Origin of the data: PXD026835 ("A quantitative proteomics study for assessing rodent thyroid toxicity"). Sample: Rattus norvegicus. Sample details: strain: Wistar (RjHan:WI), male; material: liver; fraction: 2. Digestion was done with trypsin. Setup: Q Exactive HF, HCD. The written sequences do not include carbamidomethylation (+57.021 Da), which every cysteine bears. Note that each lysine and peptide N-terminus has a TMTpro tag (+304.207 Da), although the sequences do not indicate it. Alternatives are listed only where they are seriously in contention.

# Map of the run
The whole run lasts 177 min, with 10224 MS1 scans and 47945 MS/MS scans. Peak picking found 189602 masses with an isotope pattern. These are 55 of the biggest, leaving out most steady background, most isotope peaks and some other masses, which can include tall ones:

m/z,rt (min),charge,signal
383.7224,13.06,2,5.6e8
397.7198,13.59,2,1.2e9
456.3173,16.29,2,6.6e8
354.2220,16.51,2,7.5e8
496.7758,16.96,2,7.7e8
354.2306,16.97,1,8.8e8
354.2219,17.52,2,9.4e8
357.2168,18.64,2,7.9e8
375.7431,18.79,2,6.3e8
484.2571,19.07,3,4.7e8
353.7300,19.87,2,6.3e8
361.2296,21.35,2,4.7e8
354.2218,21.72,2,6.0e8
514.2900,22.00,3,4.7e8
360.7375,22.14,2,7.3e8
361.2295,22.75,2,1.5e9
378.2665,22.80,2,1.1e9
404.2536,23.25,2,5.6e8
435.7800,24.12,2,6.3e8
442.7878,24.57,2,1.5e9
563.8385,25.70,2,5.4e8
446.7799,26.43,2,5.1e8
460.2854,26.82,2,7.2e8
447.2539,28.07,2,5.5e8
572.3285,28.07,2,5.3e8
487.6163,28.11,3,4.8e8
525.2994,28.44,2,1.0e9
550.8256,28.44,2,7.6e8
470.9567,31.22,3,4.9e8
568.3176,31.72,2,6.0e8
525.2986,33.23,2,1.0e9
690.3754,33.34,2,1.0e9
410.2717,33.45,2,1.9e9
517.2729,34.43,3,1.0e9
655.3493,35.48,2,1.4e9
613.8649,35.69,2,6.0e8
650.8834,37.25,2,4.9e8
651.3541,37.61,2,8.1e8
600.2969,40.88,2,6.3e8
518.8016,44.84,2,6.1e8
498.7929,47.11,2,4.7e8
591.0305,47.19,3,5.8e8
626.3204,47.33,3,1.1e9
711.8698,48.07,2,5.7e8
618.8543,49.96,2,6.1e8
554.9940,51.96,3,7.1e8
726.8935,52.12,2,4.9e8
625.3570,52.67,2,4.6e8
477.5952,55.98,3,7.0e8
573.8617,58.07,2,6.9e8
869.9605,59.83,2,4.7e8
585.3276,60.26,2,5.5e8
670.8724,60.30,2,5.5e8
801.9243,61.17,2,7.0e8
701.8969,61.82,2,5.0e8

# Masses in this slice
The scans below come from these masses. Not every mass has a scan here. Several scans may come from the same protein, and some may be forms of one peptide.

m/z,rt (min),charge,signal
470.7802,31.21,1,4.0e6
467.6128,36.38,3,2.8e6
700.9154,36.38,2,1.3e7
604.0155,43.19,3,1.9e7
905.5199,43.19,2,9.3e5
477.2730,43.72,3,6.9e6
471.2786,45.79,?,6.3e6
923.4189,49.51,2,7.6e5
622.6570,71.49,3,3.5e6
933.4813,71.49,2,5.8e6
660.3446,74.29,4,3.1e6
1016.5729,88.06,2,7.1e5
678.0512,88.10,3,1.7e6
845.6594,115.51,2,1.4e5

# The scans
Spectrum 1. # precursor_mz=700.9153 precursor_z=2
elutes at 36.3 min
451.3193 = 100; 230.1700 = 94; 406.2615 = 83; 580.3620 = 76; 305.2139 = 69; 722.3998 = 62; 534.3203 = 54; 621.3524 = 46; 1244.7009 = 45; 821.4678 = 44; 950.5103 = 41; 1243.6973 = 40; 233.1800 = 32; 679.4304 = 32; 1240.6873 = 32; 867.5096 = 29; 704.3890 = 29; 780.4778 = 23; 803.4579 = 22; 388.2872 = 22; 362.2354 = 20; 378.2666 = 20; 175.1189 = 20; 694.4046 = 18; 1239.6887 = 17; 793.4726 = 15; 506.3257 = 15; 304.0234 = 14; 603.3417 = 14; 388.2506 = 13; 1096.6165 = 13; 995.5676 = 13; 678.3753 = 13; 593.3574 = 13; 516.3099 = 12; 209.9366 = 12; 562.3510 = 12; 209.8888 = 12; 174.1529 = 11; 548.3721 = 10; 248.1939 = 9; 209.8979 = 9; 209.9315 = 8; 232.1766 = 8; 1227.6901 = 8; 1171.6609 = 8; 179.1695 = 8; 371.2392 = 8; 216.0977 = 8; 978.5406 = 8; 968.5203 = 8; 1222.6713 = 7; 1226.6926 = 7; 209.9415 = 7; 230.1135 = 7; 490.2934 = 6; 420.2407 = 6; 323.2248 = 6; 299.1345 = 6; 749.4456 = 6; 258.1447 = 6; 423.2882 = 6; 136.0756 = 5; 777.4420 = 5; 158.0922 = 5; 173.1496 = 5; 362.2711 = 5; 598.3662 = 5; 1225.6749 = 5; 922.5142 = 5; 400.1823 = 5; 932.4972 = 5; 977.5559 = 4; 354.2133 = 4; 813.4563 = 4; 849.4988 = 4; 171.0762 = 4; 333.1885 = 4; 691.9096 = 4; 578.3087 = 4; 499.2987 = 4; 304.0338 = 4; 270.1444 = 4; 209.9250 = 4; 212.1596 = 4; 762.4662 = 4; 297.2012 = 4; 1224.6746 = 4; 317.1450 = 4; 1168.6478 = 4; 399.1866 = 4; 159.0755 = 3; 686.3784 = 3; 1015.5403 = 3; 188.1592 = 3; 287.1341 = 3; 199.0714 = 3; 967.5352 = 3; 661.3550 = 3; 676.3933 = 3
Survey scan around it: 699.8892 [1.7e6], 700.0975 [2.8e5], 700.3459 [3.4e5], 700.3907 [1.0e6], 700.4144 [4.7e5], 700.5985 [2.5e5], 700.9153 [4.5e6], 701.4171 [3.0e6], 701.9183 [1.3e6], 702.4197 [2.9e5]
Marked peaks:
y1 451.32
y2 580.36
y3 679.43
y4 780.48
y5 867.51
y6 995.57
b1 406.26
b2 534.32
b3 621.35
b4 722.40
b5 821.47
b6 950.51
y2-H2O 562.35
y4-H2O 762.47
y5-H2O 849.50
y6-H2O 977.56
y6-NH3 978.54
b2-H2O 516.31
b3-H2O 603.34
b4-H2O 704.39
b5-H2O 803.46
b6-H2O 932.50
a1 378.27
a2 506.33
a3 593.36
a4 694.40
a5 793.47
a6 922.51
parent-H2O(2+) 691.91
int QS 216.10
int QST-H2O 299.13
int QST 317.15
whole tag 305.21
Sequence: TQSTVEK
Reliability: near certain, 99%
From: Glycerol kinase (Gk, Q63060)

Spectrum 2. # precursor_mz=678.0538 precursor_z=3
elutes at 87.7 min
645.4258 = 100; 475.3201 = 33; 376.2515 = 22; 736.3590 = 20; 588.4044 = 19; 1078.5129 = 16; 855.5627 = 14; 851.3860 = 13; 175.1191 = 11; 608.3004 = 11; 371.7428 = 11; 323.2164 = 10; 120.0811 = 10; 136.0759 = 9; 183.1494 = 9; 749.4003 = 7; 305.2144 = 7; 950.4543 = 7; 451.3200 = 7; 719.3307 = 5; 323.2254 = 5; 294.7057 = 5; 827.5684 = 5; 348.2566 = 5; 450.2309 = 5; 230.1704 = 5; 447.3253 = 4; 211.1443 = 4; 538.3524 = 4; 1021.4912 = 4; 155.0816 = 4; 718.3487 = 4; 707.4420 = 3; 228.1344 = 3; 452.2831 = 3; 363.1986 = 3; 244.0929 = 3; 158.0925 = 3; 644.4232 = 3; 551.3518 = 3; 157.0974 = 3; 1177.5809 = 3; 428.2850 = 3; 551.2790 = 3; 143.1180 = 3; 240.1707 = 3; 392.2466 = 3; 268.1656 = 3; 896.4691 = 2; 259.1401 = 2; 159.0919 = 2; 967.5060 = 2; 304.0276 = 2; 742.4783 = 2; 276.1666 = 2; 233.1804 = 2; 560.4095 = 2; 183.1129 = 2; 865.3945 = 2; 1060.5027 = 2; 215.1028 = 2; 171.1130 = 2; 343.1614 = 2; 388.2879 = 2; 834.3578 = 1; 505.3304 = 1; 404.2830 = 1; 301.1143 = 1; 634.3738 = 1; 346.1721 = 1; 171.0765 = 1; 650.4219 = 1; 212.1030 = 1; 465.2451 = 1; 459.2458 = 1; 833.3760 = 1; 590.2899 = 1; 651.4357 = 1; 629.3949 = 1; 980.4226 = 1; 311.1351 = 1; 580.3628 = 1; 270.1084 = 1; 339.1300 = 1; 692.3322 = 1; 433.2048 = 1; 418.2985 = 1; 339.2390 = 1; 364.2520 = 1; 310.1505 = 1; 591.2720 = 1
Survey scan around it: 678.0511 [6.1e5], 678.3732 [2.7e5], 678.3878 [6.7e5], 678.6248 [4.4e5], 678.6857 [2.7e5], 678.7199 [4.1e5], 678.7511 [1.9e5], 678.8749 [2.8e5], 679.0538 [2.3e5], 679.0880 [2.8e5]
Marked peaks:
y1 175.12
y2 276.17
y3 363.20
y4 450.23
y5 551.28
y6 608.30
y7 736.36
y8 851.39
y9 950.45
y10 1021.49
y11 1078.51
y12 1177.58
b1 376.25
b2 475.32
b3 588.40
b4 645.43
b5 742.48
b6 855.56
y1-NH3 158.09
y2-NH3 259.14
y3-NH3 346.17
y4-NH3 433.20
y6-H2O 590.29
y6-NH3 591.27
y7-H2O 718.35
y7-NH3 719.33
y8-H2O 833.38
y8-NH3 834.36
y11-H2O 1060.50
a1 348.26
a2 447.33
a3 560.41
a6 827.57
int LG-CO 143.12
int GP 155.08
int VG 157.10
int LG 171.11
int PL-CO 183.15
int PL 211.14
int VD 215.10
int VGA 228.13
int DQ 244.09
int LGP 268.17
int DQG 301.11
int VDQ 343.16
whole tag 305.21
Sequence: AVLGPLVGAVDQGTSSTR
Reliability: very likely, 90%
From: Glycerol kinase (Gk, Q63060)

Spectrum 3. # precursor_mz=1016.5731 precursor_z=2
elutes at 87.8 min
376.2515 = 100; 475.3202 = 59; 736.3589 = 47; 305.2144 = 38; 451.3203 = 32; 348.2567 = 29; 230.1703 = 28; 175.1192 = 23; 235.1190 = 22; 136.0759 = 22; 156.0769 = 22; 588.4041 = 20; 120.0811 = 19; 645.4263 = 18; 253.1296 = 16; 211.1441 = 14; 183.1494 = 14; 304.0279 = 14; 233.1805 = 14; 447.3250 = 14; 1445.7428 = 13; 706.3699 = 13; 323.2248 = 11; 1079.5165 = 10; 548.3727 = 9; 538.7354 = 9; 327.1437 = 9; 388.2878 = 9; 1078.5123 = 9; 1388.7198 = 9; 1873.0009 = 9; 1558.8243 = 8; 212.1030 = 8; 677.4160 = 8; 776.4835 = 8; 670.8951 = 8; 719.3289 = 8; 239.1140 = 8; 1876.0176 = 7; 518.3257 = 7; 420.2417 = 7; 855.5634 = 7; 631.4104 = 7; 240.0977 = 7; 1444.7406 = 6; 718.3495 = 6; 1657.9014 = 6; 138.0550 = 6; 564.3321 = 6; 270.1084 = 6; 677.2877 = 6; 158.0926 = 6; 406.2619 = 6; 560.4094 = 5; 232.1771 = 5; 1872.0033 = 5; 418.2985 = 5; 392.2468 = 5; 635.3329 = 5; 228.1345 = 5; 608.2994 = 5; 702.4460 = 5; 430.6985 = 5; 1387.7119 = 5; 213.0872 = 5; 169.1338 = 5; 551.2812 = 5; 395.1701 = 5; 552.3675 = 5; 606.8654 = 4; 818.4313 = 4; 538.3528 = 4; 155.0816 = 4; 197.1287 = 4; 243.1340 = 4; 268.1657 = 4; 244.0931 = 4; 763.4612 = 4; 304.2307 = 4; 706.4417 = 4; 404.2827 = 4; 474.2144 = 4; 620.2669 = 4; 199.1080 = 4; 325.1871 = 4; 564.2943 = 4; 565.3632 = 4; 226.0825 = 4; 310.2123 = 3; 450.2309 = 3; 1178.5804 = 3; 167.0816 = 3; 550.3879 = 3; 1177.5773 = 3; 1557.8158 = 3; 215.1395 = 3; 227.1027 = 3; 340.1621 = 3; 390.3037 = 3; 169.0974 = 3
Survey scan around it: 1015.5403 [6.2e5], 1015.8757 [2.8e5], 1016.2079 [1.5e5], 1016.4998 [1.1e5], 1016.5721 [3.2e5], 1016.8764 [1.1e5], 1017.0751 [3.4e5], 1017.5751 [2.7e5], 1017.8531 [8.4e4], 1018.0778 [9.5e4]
Same neutral mass as scan 2, at another charge and at about the same time. Shared peaks include that scan's b6, y1, y4, y5, y6, y7, y11 and y12.
Marked peaks:
y1 175.12
y4 450.23
y5 551.28
y6 608.30
y7 736.36
y11 1078.51
y12 1177.58
y14 1387.71
y15 1444.74
y16 1557.82
b1 376.25
b2 475.32
b3 588.40
b4 645.43
b6 855.56
y1-NH3 158.09
y7-H2O 718.35
y7-NH3 719.33
a1 348.26
a2 447.33
a3 560.41
int VGA 228.13
int LGP 268.17
int PLV 310.21
whole tag 305.21
y11+i 1079.52
y12+i 1178.58
Sequence: AVLGPLVGAVDQGTSSTR
Reliability: near certain, 99%
From: Glycerol kinase (Gk, Q63060)

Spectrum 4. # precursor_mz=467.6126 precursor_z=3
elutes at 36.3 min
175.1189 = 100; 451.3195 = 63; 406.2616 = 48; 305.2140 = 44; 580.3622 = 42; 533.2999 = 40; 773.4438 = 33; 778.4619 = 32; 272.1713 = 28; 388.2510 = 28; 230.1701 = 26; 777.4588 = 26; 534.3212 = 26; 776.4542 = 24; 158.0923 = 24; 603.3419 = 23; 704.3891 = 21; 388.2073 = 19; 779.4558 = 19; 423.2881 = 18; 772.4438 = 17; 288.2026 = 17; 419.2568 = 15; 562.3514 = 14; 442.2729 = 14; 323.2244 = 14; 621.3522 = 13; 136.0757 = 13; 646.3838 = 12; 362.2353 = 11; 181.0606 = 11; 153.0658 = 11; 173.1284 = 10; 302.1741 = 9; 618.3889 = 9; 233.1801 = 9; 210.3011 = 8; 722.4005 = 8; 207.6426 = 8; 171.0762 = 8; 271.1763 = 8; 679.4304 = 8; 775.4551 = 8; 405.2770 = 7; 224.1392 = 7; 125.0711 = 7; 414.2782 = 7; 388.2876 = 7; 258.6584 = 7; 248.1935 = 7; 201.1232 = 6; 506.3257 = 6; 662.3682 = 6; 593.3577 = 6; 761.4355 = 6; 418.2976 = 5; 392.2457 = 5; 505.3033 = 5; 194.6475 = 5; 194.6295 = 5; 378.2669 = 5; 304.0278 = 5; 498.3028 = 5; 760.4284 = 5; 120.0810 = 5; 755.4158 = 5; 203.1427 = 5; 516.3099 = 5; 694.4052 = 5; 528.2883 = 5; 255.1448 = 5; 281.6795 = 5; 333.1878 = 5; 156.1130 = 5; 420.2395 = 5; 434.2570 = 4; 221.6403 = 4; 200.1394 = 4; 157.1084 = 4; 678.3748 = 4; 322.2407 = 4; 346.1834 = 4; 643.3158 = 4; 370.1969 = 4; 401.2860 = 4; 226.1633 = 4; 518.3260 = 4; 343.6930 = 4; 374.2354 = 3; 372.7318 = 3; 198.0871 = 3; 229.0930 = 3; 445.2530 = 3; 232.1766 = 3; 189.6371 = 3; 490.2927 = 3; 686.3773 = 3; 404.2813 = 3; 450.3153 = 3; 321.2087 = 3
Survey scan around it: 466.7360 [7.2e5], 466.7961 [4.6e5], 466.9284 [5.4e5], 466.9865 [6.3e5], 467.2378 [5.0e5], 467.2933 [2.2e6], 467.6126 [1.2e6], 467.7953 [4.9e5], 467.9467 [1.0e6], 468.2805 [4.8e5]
The same neutral mass as scan 1, in a different charge state and at about the same time. Shared peaks include scan 1's b1, b2, b3, b4, y1, y2 and y3.
Marked peaks:
y1 451.32
y1(2+) 226.16
y2 580.36
y3 679.43
y5(2+) 434.26
b1 406.26
b2 534.32
b3 621.35
b4 722.40
y2-H2O 562.35
y2-H2O(2+) 281.68
b2-H2O 516.31
b3-H2O 603.34
b4-H2O 704.39
a1 378.27
a2 506.33
a3 593.36
a4 694.41
whole tag 305.21
Sequence: TQSTVEK
Reliability: near certain, 98%
From: Glycerol kinase (Gk, Q63060)

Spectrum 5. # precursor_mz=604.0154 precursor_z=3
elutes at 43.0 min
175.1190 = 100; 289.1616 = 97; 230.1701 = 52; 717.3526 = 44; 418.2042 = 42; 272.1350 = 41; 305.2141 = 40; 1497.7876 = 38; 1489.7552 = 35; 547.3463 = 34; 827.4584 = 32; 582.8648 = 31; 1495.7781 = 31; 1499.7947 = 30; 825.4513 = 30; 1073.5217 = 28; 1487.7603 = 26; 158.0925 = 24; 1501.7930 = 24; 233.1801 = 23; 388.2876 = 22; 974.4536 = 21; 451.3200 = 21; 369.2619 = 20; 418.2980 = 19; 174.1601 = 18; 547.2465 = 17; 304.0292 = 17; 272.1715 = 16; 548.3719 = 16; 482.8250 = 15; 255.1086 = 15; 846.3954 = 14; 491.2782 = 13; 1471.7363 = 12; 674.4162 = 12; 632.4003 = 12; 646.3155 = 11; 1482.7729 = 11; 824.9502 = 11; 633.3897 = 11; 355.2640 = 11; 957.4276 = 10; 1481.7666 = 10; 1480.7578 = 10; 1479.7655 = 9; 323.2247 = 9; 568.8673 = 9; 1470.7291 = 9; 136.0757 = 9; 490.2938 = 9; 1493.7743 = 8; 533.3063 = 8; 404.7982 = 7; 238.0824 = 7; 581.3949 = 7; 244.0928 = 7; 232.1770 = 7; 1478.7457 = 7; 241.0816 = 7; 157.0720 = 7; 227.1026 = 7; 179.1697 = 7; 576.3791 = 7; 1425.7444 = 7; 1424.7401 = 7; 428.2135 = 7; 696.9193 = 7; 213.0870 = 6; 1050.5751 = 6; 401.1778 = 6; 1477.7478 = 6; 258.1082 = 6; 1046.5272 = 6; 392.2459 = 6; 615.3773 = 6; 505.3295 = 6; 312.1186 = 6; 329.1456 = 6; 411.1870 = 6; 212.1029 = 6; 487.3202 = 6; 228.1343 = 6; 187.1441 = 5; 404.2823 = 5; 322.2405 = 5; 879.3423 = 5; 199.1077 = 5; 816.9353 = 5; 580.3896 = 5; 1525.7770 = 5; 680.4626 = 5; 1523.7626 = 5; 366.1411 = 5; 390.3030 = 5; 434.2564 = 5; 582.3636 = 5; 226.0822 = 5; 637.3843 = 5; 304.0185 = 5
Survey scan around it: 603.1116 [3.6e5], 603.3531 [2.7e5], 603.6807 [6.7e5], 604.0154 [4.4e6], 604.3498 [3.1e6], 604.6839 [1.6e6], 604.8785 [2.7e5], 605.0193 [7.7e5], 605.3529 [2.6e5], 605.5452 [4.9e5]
Marked peaks:
y1 175.12
y2 289.16
y3 418.20
y4 547.25
y5 646.32
y6 717.35
y7 846.40
y8 974.45
y9 1073.52
b1(2+) 369.26
b3(2+) 482.83
b4(2+) 547.35
b5(2+) 582.86
b6(2+) 632.40
b7(2+) 696.92
y1-NH3 158.09
y2-NH3 272.14
y3-NH3 401.18
y8-NH3 957.43
int QEA 329.15
int VQEA 428.21
whole tag 305.21
Sequence: KVQEAVEENR
Reliability: near certain, 99%
From: Glycerol kinase (Gk, Q63060)

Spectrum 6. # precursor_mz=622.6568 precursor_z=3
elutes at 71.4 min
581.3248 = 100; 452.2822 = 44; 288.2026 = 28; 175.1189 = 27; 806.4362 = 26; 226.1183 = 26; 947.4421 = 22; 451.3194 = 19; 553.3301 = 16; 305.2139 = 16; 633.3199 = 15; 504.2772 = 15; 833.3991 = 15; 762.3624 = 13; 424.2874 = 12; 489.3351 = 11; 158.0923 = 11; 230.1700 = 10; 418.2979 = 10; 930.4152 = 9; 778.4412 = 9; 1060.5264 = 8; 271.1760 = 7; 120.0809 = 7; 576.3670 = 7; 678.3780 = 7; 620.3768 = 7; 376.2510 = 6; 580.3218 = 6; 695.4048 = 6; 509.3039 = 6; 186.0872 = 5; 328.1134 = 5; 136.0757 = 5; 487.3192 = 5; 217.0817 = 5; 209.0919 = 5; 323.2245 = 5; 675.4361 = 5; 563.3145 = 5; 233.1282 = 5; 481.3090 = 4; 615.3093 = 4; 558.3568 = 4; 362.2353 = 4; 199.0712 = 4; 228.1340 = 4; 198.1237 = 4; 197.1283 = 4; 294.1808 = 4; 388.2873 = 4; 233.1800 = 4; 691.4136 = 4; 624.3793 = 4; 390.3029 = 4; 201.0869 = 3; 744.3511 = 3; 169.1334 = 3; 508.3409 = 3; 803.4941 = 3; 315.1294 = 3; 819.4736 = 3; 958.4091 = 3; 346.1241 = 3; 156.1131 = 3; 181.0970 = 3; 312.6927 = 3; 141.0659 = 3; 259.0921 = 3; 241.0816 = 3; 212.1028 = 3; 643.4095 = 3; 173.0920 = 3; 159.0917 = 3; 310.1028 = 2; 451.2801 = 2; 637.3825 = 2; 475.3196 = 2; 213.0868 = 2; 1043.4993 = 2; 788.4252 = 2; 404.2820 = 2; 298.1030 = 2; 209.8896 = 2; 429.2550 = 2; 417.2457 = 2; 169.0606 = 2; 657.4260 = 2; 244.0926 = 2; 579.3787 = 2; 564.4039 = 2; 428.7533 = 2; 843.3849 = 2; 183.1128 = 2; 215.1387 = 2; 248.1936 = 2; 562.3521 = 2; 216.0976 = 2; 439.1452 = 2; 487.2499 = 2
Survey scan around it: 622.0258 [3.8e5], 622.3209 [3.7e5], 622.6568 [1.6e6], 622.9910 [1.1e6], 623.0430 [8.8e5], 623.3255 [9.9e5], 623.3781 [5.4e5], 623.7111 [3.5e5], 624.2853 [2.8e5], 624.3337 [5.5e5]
Marked peaks:
y1 175.12
y2 288.20
y3 417.25
y4 504.28
y5 633.32
y6 762.36
y7 833.40
y8 947.44
y9 1060.53
b1 452.28
b2 581.32
b3 678.38
b4 806.44
y1-NH3 158.09
y2-NH3 271.18
y4-NH3 487.25
y5-H2O 615.31
y6-H2O 744.35
y8-NH3 930.42
y9-NH3 1043.50
b2-H2O 563.31
b4-H2O 788.43
a1 424.29
a2 553.33
a4 778.44
int AE-CO 173.09
int NA 186.09
int PQ-CO 198.12
int ES-H2O 199.07
int AE 201.09
int ES 217.08
int PQ 226.12
int IN 228.13
int EE-H2O 241.08
int EE 259.09
int NAE 315.13
int EES-H2O 328.11
int EES 346.12
imm. F 120.08
whole tag 305.21
Sequence: FEPQINAEESEIR
Reliability: near certain, 99%
From: Glycerol kinase (Gk, Q63060)

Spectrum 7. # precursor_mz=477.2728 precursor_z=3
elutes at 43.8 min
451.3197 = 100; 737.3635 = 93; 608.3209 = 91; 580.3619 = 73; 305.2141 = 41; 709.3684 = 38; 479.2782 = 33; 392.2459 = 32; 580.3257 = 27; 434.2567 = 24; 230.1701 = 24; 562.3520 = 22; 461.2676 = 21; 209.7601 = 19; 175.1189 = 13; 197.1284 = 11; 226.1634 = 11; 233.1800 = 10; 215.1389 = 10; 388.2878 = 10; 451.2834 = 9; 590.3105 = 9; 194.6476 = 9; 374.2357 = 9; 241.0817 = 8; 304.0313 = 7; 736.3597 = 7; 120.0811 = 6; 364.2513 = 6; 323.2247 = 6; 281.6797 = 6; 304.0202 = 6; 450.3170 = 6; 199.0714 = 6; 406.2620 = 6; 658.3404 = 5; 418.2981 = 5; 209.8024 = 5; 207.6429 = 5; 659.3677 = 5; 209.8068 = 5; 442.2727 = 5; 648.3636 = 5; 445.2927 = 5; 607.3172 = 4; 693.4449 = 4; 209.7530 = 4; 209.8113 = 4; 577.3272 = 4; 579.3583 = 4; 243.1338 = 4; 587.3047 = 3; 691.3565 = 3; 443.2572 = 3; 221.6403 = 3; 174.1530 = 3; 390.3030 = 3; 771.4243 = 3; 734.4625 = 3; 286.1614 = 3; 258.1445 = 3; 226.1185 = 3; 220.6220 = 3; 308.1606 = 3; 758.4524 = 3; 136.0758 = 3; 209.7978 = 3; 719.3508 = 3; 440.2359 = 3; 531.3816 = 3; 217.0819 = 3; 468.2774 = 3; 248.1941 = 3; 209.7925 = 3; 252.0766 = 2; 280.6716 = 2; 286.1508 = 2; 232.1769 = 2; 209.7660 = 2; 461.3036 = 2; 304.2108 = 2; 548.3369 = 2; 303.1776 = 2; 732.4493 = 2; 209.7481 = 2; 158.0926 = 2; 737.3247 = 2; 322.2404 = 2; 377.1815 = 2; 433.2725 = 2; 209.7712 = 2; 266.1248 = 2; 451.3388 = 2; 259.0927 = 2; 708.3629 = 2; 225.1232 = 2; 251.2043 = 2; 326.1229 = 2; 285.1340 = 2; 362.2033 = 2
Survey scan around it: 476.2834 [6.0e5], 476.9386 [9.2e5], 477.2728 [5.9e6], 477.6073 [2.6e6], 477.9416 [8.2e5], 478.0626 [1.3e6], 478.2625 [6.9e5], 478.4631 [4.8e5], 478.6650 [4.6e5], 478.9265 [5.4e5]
Marked peaks:
y1 451.32
y1(2+) 226.16
y2 580.36
y3 693.44
b1 392.25
b2 479.28
b3 608.32
b4 737.36
y2-H2O 562.35
y2-H2O(2+) 281.68
b2-H2O 461.27
b3-H2O 590.31
b4-H2O 719.35
a1 364.25
a2 451.28
a3 580.33
a4 709.37
int SE-H2O 199.07
int EI-CO 215.14
int SE 217.08
int EI-H2O 225.12
int EE-H2O 241.08
int EI 243.13
int EE 259.09
whole tag 305.21
Sequence: SSEEIEK
Reliability: toss-up, 50%
Alternatives: SSEELEK (toss-up, 50%)
Leucine and isoleucine cannot be told apart here.
From: Glycerol kinase (Gk, Q63060)

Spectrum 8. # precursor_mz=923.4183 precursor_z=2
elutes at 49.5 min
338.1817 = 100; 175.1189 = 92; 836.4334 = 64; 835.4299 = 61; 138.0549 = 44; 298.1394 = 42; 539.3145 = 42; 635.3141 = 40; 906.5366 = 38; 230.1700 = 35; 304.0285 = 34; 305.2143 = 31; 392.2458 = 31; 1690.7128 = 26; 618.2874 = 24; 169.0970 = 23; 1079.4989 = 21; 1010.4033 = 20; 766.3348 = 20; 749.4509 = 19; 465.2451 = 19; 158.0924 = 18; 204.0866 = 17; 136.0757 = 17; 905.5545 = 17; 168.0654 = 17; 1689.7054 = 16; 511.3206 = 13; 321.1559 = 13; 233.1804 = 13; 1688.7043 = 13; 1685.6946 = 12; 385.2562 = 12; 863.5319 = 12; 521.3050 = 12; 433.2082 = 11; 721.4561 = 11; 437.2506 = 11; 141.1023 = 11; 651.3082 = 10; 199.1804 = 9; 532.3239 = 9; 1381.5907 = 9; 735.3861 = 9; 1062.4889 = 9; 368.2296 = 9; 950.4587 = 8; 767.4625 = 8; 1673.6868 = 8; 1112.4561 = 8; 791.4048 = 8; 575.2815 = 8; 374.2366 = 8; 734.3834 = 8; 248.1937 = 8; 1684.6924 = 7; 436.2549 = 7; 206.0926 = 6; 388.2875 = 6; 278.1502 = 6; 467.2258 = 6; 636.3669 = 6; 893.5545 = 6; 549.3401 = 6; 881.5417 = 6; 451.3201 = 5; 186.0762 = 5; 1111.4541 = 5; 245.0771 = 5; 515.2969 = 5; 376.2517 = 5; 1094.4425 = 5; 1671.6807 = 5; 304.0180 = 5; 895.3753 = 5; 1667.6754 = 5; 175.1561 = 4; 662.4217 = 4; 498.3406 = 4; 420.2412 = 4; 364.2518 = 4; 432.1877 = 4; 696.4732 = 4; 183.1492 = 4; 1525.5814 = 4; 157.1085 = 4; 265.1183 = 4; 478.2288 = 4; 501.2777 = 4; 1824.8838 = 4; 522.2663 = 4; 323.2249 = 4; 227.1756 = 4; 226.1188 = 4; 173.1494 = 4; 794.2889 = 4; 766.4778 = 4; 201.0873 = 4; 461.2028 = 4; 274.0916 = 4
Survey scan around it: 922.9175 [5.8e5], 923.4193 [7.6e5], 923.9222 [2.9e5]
Marked peaks: -
Sequence: not identified

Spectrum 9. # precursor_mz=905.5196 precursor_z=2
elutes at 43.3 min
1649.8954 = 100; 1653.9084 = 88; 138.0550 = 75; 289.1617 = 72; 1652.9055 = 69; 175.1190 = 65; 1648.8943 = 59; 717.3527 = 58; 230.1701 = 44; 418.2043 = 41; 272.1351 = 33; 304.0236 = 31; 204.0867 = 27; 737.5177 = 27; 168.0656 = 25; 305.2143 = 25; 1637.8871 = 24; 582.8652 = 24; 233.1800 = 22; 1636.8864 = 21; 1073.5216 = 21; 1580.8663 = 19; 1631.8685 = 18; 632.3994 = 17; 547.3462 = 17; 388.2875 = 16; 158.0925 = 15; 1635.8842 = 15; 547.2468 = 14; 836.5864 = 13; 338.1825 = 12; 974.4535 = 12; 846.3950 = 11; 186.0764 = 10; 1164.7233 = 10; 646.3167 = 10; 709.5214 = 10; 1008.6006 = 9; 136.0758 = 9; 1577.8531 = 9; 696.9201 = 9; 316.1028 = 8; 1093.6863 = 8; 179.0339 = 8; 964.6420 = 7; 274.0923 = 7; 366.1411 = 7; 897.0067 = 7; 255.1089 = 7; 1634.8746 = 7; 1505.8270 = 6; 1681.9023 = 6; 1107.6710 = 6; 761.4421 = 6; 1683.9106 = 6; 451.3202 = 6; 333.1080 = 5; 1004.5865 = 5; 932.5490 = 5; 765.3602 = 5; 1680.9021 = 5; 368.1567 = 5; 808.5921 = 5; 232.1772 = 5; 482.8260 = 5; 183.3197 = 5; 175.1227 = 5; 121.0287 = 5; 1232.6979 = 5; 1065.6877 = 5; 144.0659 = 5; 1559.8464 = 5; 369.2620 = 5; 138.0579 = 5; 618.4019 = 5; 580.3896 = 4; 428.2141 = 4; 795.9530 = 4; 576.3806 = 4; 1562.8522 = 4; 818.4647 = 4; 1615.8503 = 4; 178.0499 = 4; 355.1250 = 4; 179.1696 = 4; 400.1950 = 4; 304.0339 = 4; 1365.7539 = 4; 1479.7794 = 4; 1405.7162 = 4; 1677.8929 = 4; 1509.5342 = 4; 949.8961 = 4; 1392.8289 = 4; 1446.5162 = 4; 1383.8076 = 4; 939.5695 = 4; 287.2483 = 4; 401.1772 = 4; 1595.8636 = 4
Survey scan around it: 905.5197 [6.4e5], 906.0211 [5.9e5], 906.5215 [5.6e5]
The same neutral mass as scan 5, in a different charge state and at about the same time. Recurring here: that scan's y2, y3, y4, y5, y6, y7, y8 and y9.
Marked peaks:
y1 175.12
y2 289.16
y3 418.20
y4 547.25
y5 646.32
y6 717.35
y7 846.40
y8 974.45
y9 1073.52
b1 737.52
b2 836.59
b3 964.64
b4 1093.69
b5 1164.72
b5(2+) 582.87
b6(2+) 632.40
b7 1392.83
b7(2+) 696.92
b8(2+) 761.44
b9(2+) 818.46
y1-NH3 158.09
y2-NH3 272.14
y3-H2O 400.20
y3-NH3 401.18
a1 709.52
a2 808.59
a4 1065.69
parent-NH3(2+) 897.01
int VQEA 428.21
whole tag 305.21
Sequence: KVQEAVEENR
Reliability: near certain, 99%
From: Glycerol kinase (Gk, Q63060)

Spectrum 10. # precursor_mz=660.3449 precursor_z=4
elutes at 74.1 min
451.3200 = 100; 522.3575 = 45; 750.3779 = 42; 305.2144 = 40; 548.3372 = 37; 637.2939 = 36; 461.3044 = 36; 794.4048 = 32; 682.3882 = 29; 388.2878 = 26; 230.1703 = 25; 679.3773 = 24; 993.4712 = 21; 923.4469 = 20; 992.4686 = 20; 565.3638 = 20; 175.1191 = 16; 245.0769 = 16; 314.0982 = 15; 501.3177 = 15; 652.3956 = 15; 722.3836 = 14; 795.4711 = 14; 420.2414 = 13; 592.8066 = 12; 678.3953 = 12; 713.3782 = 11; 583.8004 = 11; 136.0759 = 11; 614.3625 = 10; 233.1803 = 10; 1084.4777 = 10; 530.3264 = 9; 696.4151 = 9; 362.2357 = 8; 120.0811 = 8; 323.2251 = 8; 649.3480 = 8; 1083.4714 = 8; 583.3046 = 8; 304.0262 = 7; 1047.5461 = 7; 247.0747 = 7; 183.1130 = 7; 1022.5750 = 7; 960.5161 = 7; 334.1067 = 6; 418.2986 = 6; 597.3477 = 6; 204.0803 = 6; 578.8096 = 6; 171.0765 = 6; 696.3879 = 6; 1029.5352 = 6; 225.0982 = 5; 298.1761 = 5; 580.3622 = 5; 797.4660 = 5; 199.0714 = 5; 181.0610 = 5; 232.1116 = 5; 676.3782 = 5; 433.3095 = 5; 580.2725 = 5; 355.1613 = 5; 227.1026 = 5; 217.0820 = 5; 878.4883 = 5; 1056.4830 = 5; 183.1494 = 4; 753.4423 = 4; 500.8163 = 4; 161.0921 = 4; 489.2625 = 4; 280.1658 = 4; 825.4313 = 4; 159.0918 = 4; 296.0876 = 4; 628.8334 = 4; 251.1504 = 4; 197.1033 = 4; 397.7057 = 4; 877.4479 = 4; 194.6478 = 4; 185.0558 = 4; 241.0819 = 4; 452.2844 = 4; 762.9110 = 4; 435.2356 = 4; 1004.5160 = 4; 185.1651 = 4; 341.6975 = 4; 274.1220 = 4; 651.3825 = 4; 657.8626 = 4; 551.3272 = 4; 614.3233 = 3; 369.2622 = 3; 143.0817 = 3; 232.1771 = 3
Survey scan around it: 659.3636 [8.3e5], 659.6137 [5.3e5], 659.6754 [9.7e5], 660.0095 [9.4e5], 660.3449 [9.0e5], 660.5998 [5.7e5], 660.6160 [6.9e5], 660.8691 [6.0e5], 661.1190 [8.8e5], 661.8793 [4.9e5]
Marked peaks:
y1 451.32
y2 565.36
y3 652.40
y4 753.44
b1 420.24
b2 580.27
b3 637.29
b4 750.38
b6 960.52
b7 1047.55
b8(2+) 592.81
b9(2+) 649.35
b10(2+) 713.38
b11(2+) 762.91
b14(2+) 877.45
y1-H2O 433.31
y2-NH3 548.34
b8-H2O(2+) 583.80
a4 722.38
int PLS-H2O 280.17
int PLS 298.18
int PLSH 435.24
int PLSHLQ 676.38
whole tag 305.21
Sequence: DCGIPLSHLQVDGGMTSNK via the M+1 peak
Reliability: near certain, 99%
From: Glycerol kinase (Gk, Q63060)

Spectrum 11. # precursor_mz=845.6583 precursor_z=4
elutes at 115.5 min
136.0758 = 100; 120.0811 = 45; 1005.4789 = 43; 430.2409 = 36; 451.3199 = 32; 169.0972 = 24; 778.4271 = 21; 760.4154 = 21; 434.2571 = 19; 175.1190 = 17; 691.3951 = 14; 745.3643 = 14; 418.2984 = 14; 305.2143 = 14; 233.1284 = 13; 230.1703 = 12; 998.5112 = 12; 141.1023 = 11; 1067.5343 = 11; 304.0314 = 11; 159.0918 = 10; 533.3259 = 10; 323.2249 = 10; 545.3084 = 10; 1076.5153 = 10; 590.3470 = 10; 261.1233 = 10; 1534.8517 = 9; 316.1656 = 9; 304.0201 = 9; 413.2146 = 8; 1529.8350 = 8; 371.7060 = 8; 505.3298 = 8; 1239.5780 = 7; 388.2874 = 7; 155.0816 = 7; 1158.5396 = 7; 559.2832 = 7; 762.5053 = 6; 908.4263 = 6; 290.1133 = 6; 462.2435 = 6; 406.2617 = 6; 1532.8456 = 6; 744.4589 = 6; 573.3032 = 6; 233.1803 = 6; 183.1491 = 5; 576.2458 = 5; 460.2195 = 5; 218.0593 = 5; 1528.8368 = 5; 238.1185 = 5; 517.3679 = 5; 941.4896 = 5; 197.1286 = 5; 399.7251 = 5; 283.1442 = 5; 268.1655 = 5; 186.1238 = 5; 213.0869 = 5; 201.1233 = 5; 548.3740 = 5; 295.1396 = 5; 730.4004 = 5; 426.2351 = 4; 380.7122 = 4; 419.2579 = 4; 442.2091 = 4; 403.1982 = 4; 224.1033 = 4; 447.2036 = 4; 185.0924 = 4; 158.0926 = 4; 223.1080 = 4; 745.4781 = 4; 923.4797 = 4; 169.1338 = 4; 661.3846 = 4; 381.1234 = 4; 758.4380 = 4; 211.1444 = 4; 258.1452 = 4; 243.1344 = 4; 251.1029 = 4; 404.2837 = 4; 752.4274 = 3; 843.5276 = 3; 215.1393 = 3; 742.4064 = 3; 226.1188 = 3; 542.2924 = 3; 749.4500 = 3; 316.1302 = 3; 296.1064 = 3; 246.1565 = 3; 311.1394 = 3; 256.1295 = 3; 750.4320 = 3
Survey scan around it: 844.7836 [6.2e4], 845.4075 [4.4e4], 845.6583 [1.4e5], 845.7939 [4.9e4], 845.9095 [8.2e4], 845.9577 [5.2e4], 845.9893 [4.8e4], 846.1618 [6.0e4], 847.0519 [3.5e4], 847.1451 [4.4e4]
Marked peaks:
y1 175.12
y2 246.16
y4 430.24
y5 559.28
y6 745.36
y7 908.43
y8 1005.48
y9 1076.52
y10 1239.58
b1 434.26
b2 533.33
b3 590.35
b4 691.40
b5 778.43
b6 941.49
b7 998.51
b8 1158.54
y1-NH3 158.09
y3-NH3 316.17
y4-NH3 413.21
b5-H2O 760.42
b6-H2O 923.48
a1 406.26
a2 505.33
a5 750.43
int PA-CO 141.10
int PA 169.10
int VP-CO 169.13
int PS 185.09
int VP 197.13
int GC 218.06
int SY-CO 223.11
int PY-CO 233.13
int PSA-H2O 238.12
int SY 251.10
int PSA 256.13
int VGT 258.15
int PY 261.12
int VPA 268.17
int YF-CO 283.14
int YF 311.14
int WE 316.13
int YGC 381.12
int PAFS 403.20
int PYW 447.20
int PAFSG 460.22
int PAFSGL 573.30
int PYWE 576.25
imm. F 120.08
imm. Y 136.08
imm. W 159.09
whole tag 305.21
Sequence: EVGTSYGCYFVPAFSGLYAPYWEPSAR via the M+1 peak
Reliability: near certain, 99%
From: Glycerol kinase (Gk, Q63060)

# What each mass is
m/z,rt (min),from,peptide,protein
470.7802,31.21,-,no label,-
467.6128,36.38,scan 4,TQSTVEK,Gk
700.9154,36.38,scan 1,TQSTVEK,Gk
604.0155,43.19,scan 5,KVQEAVEENR,Gk
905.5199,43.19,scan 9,KVQEAVEENR,Gk
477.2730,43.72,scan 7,SSEEIEK (I or L uncertain),Gk
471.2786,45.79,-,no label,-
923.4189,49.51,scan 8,no label,-
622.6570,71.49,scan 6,FEPQINAEESEIR,Gk
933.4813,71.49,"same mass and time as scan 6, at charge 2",FEPQINAEESEIR,Gk
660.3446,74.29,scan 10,DCGIPLSHLQVDGGMTSNK via the M+1 peak,Gk
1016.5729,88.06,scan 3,AVLGPLVGAVDQGTSSTR,Gk
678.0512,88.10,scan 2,AVLGPLVGAVDQGTSSTR,Gk
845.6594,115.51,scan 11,EVGTSYGCYFVPAFSGLYAPYWEPSAR via the M+1 peak,Gk

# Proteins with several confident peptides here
- Scans 1, 2, 3, 4, 5, 6, 7, 9, 10 and 11: 7 peptides of Glycerol kinase (Gk, Q63060). These scans cover residues 7-24, 119-125, 163-172, 347-353, 357-383, 420-438 and 493-505 of its 559 residues.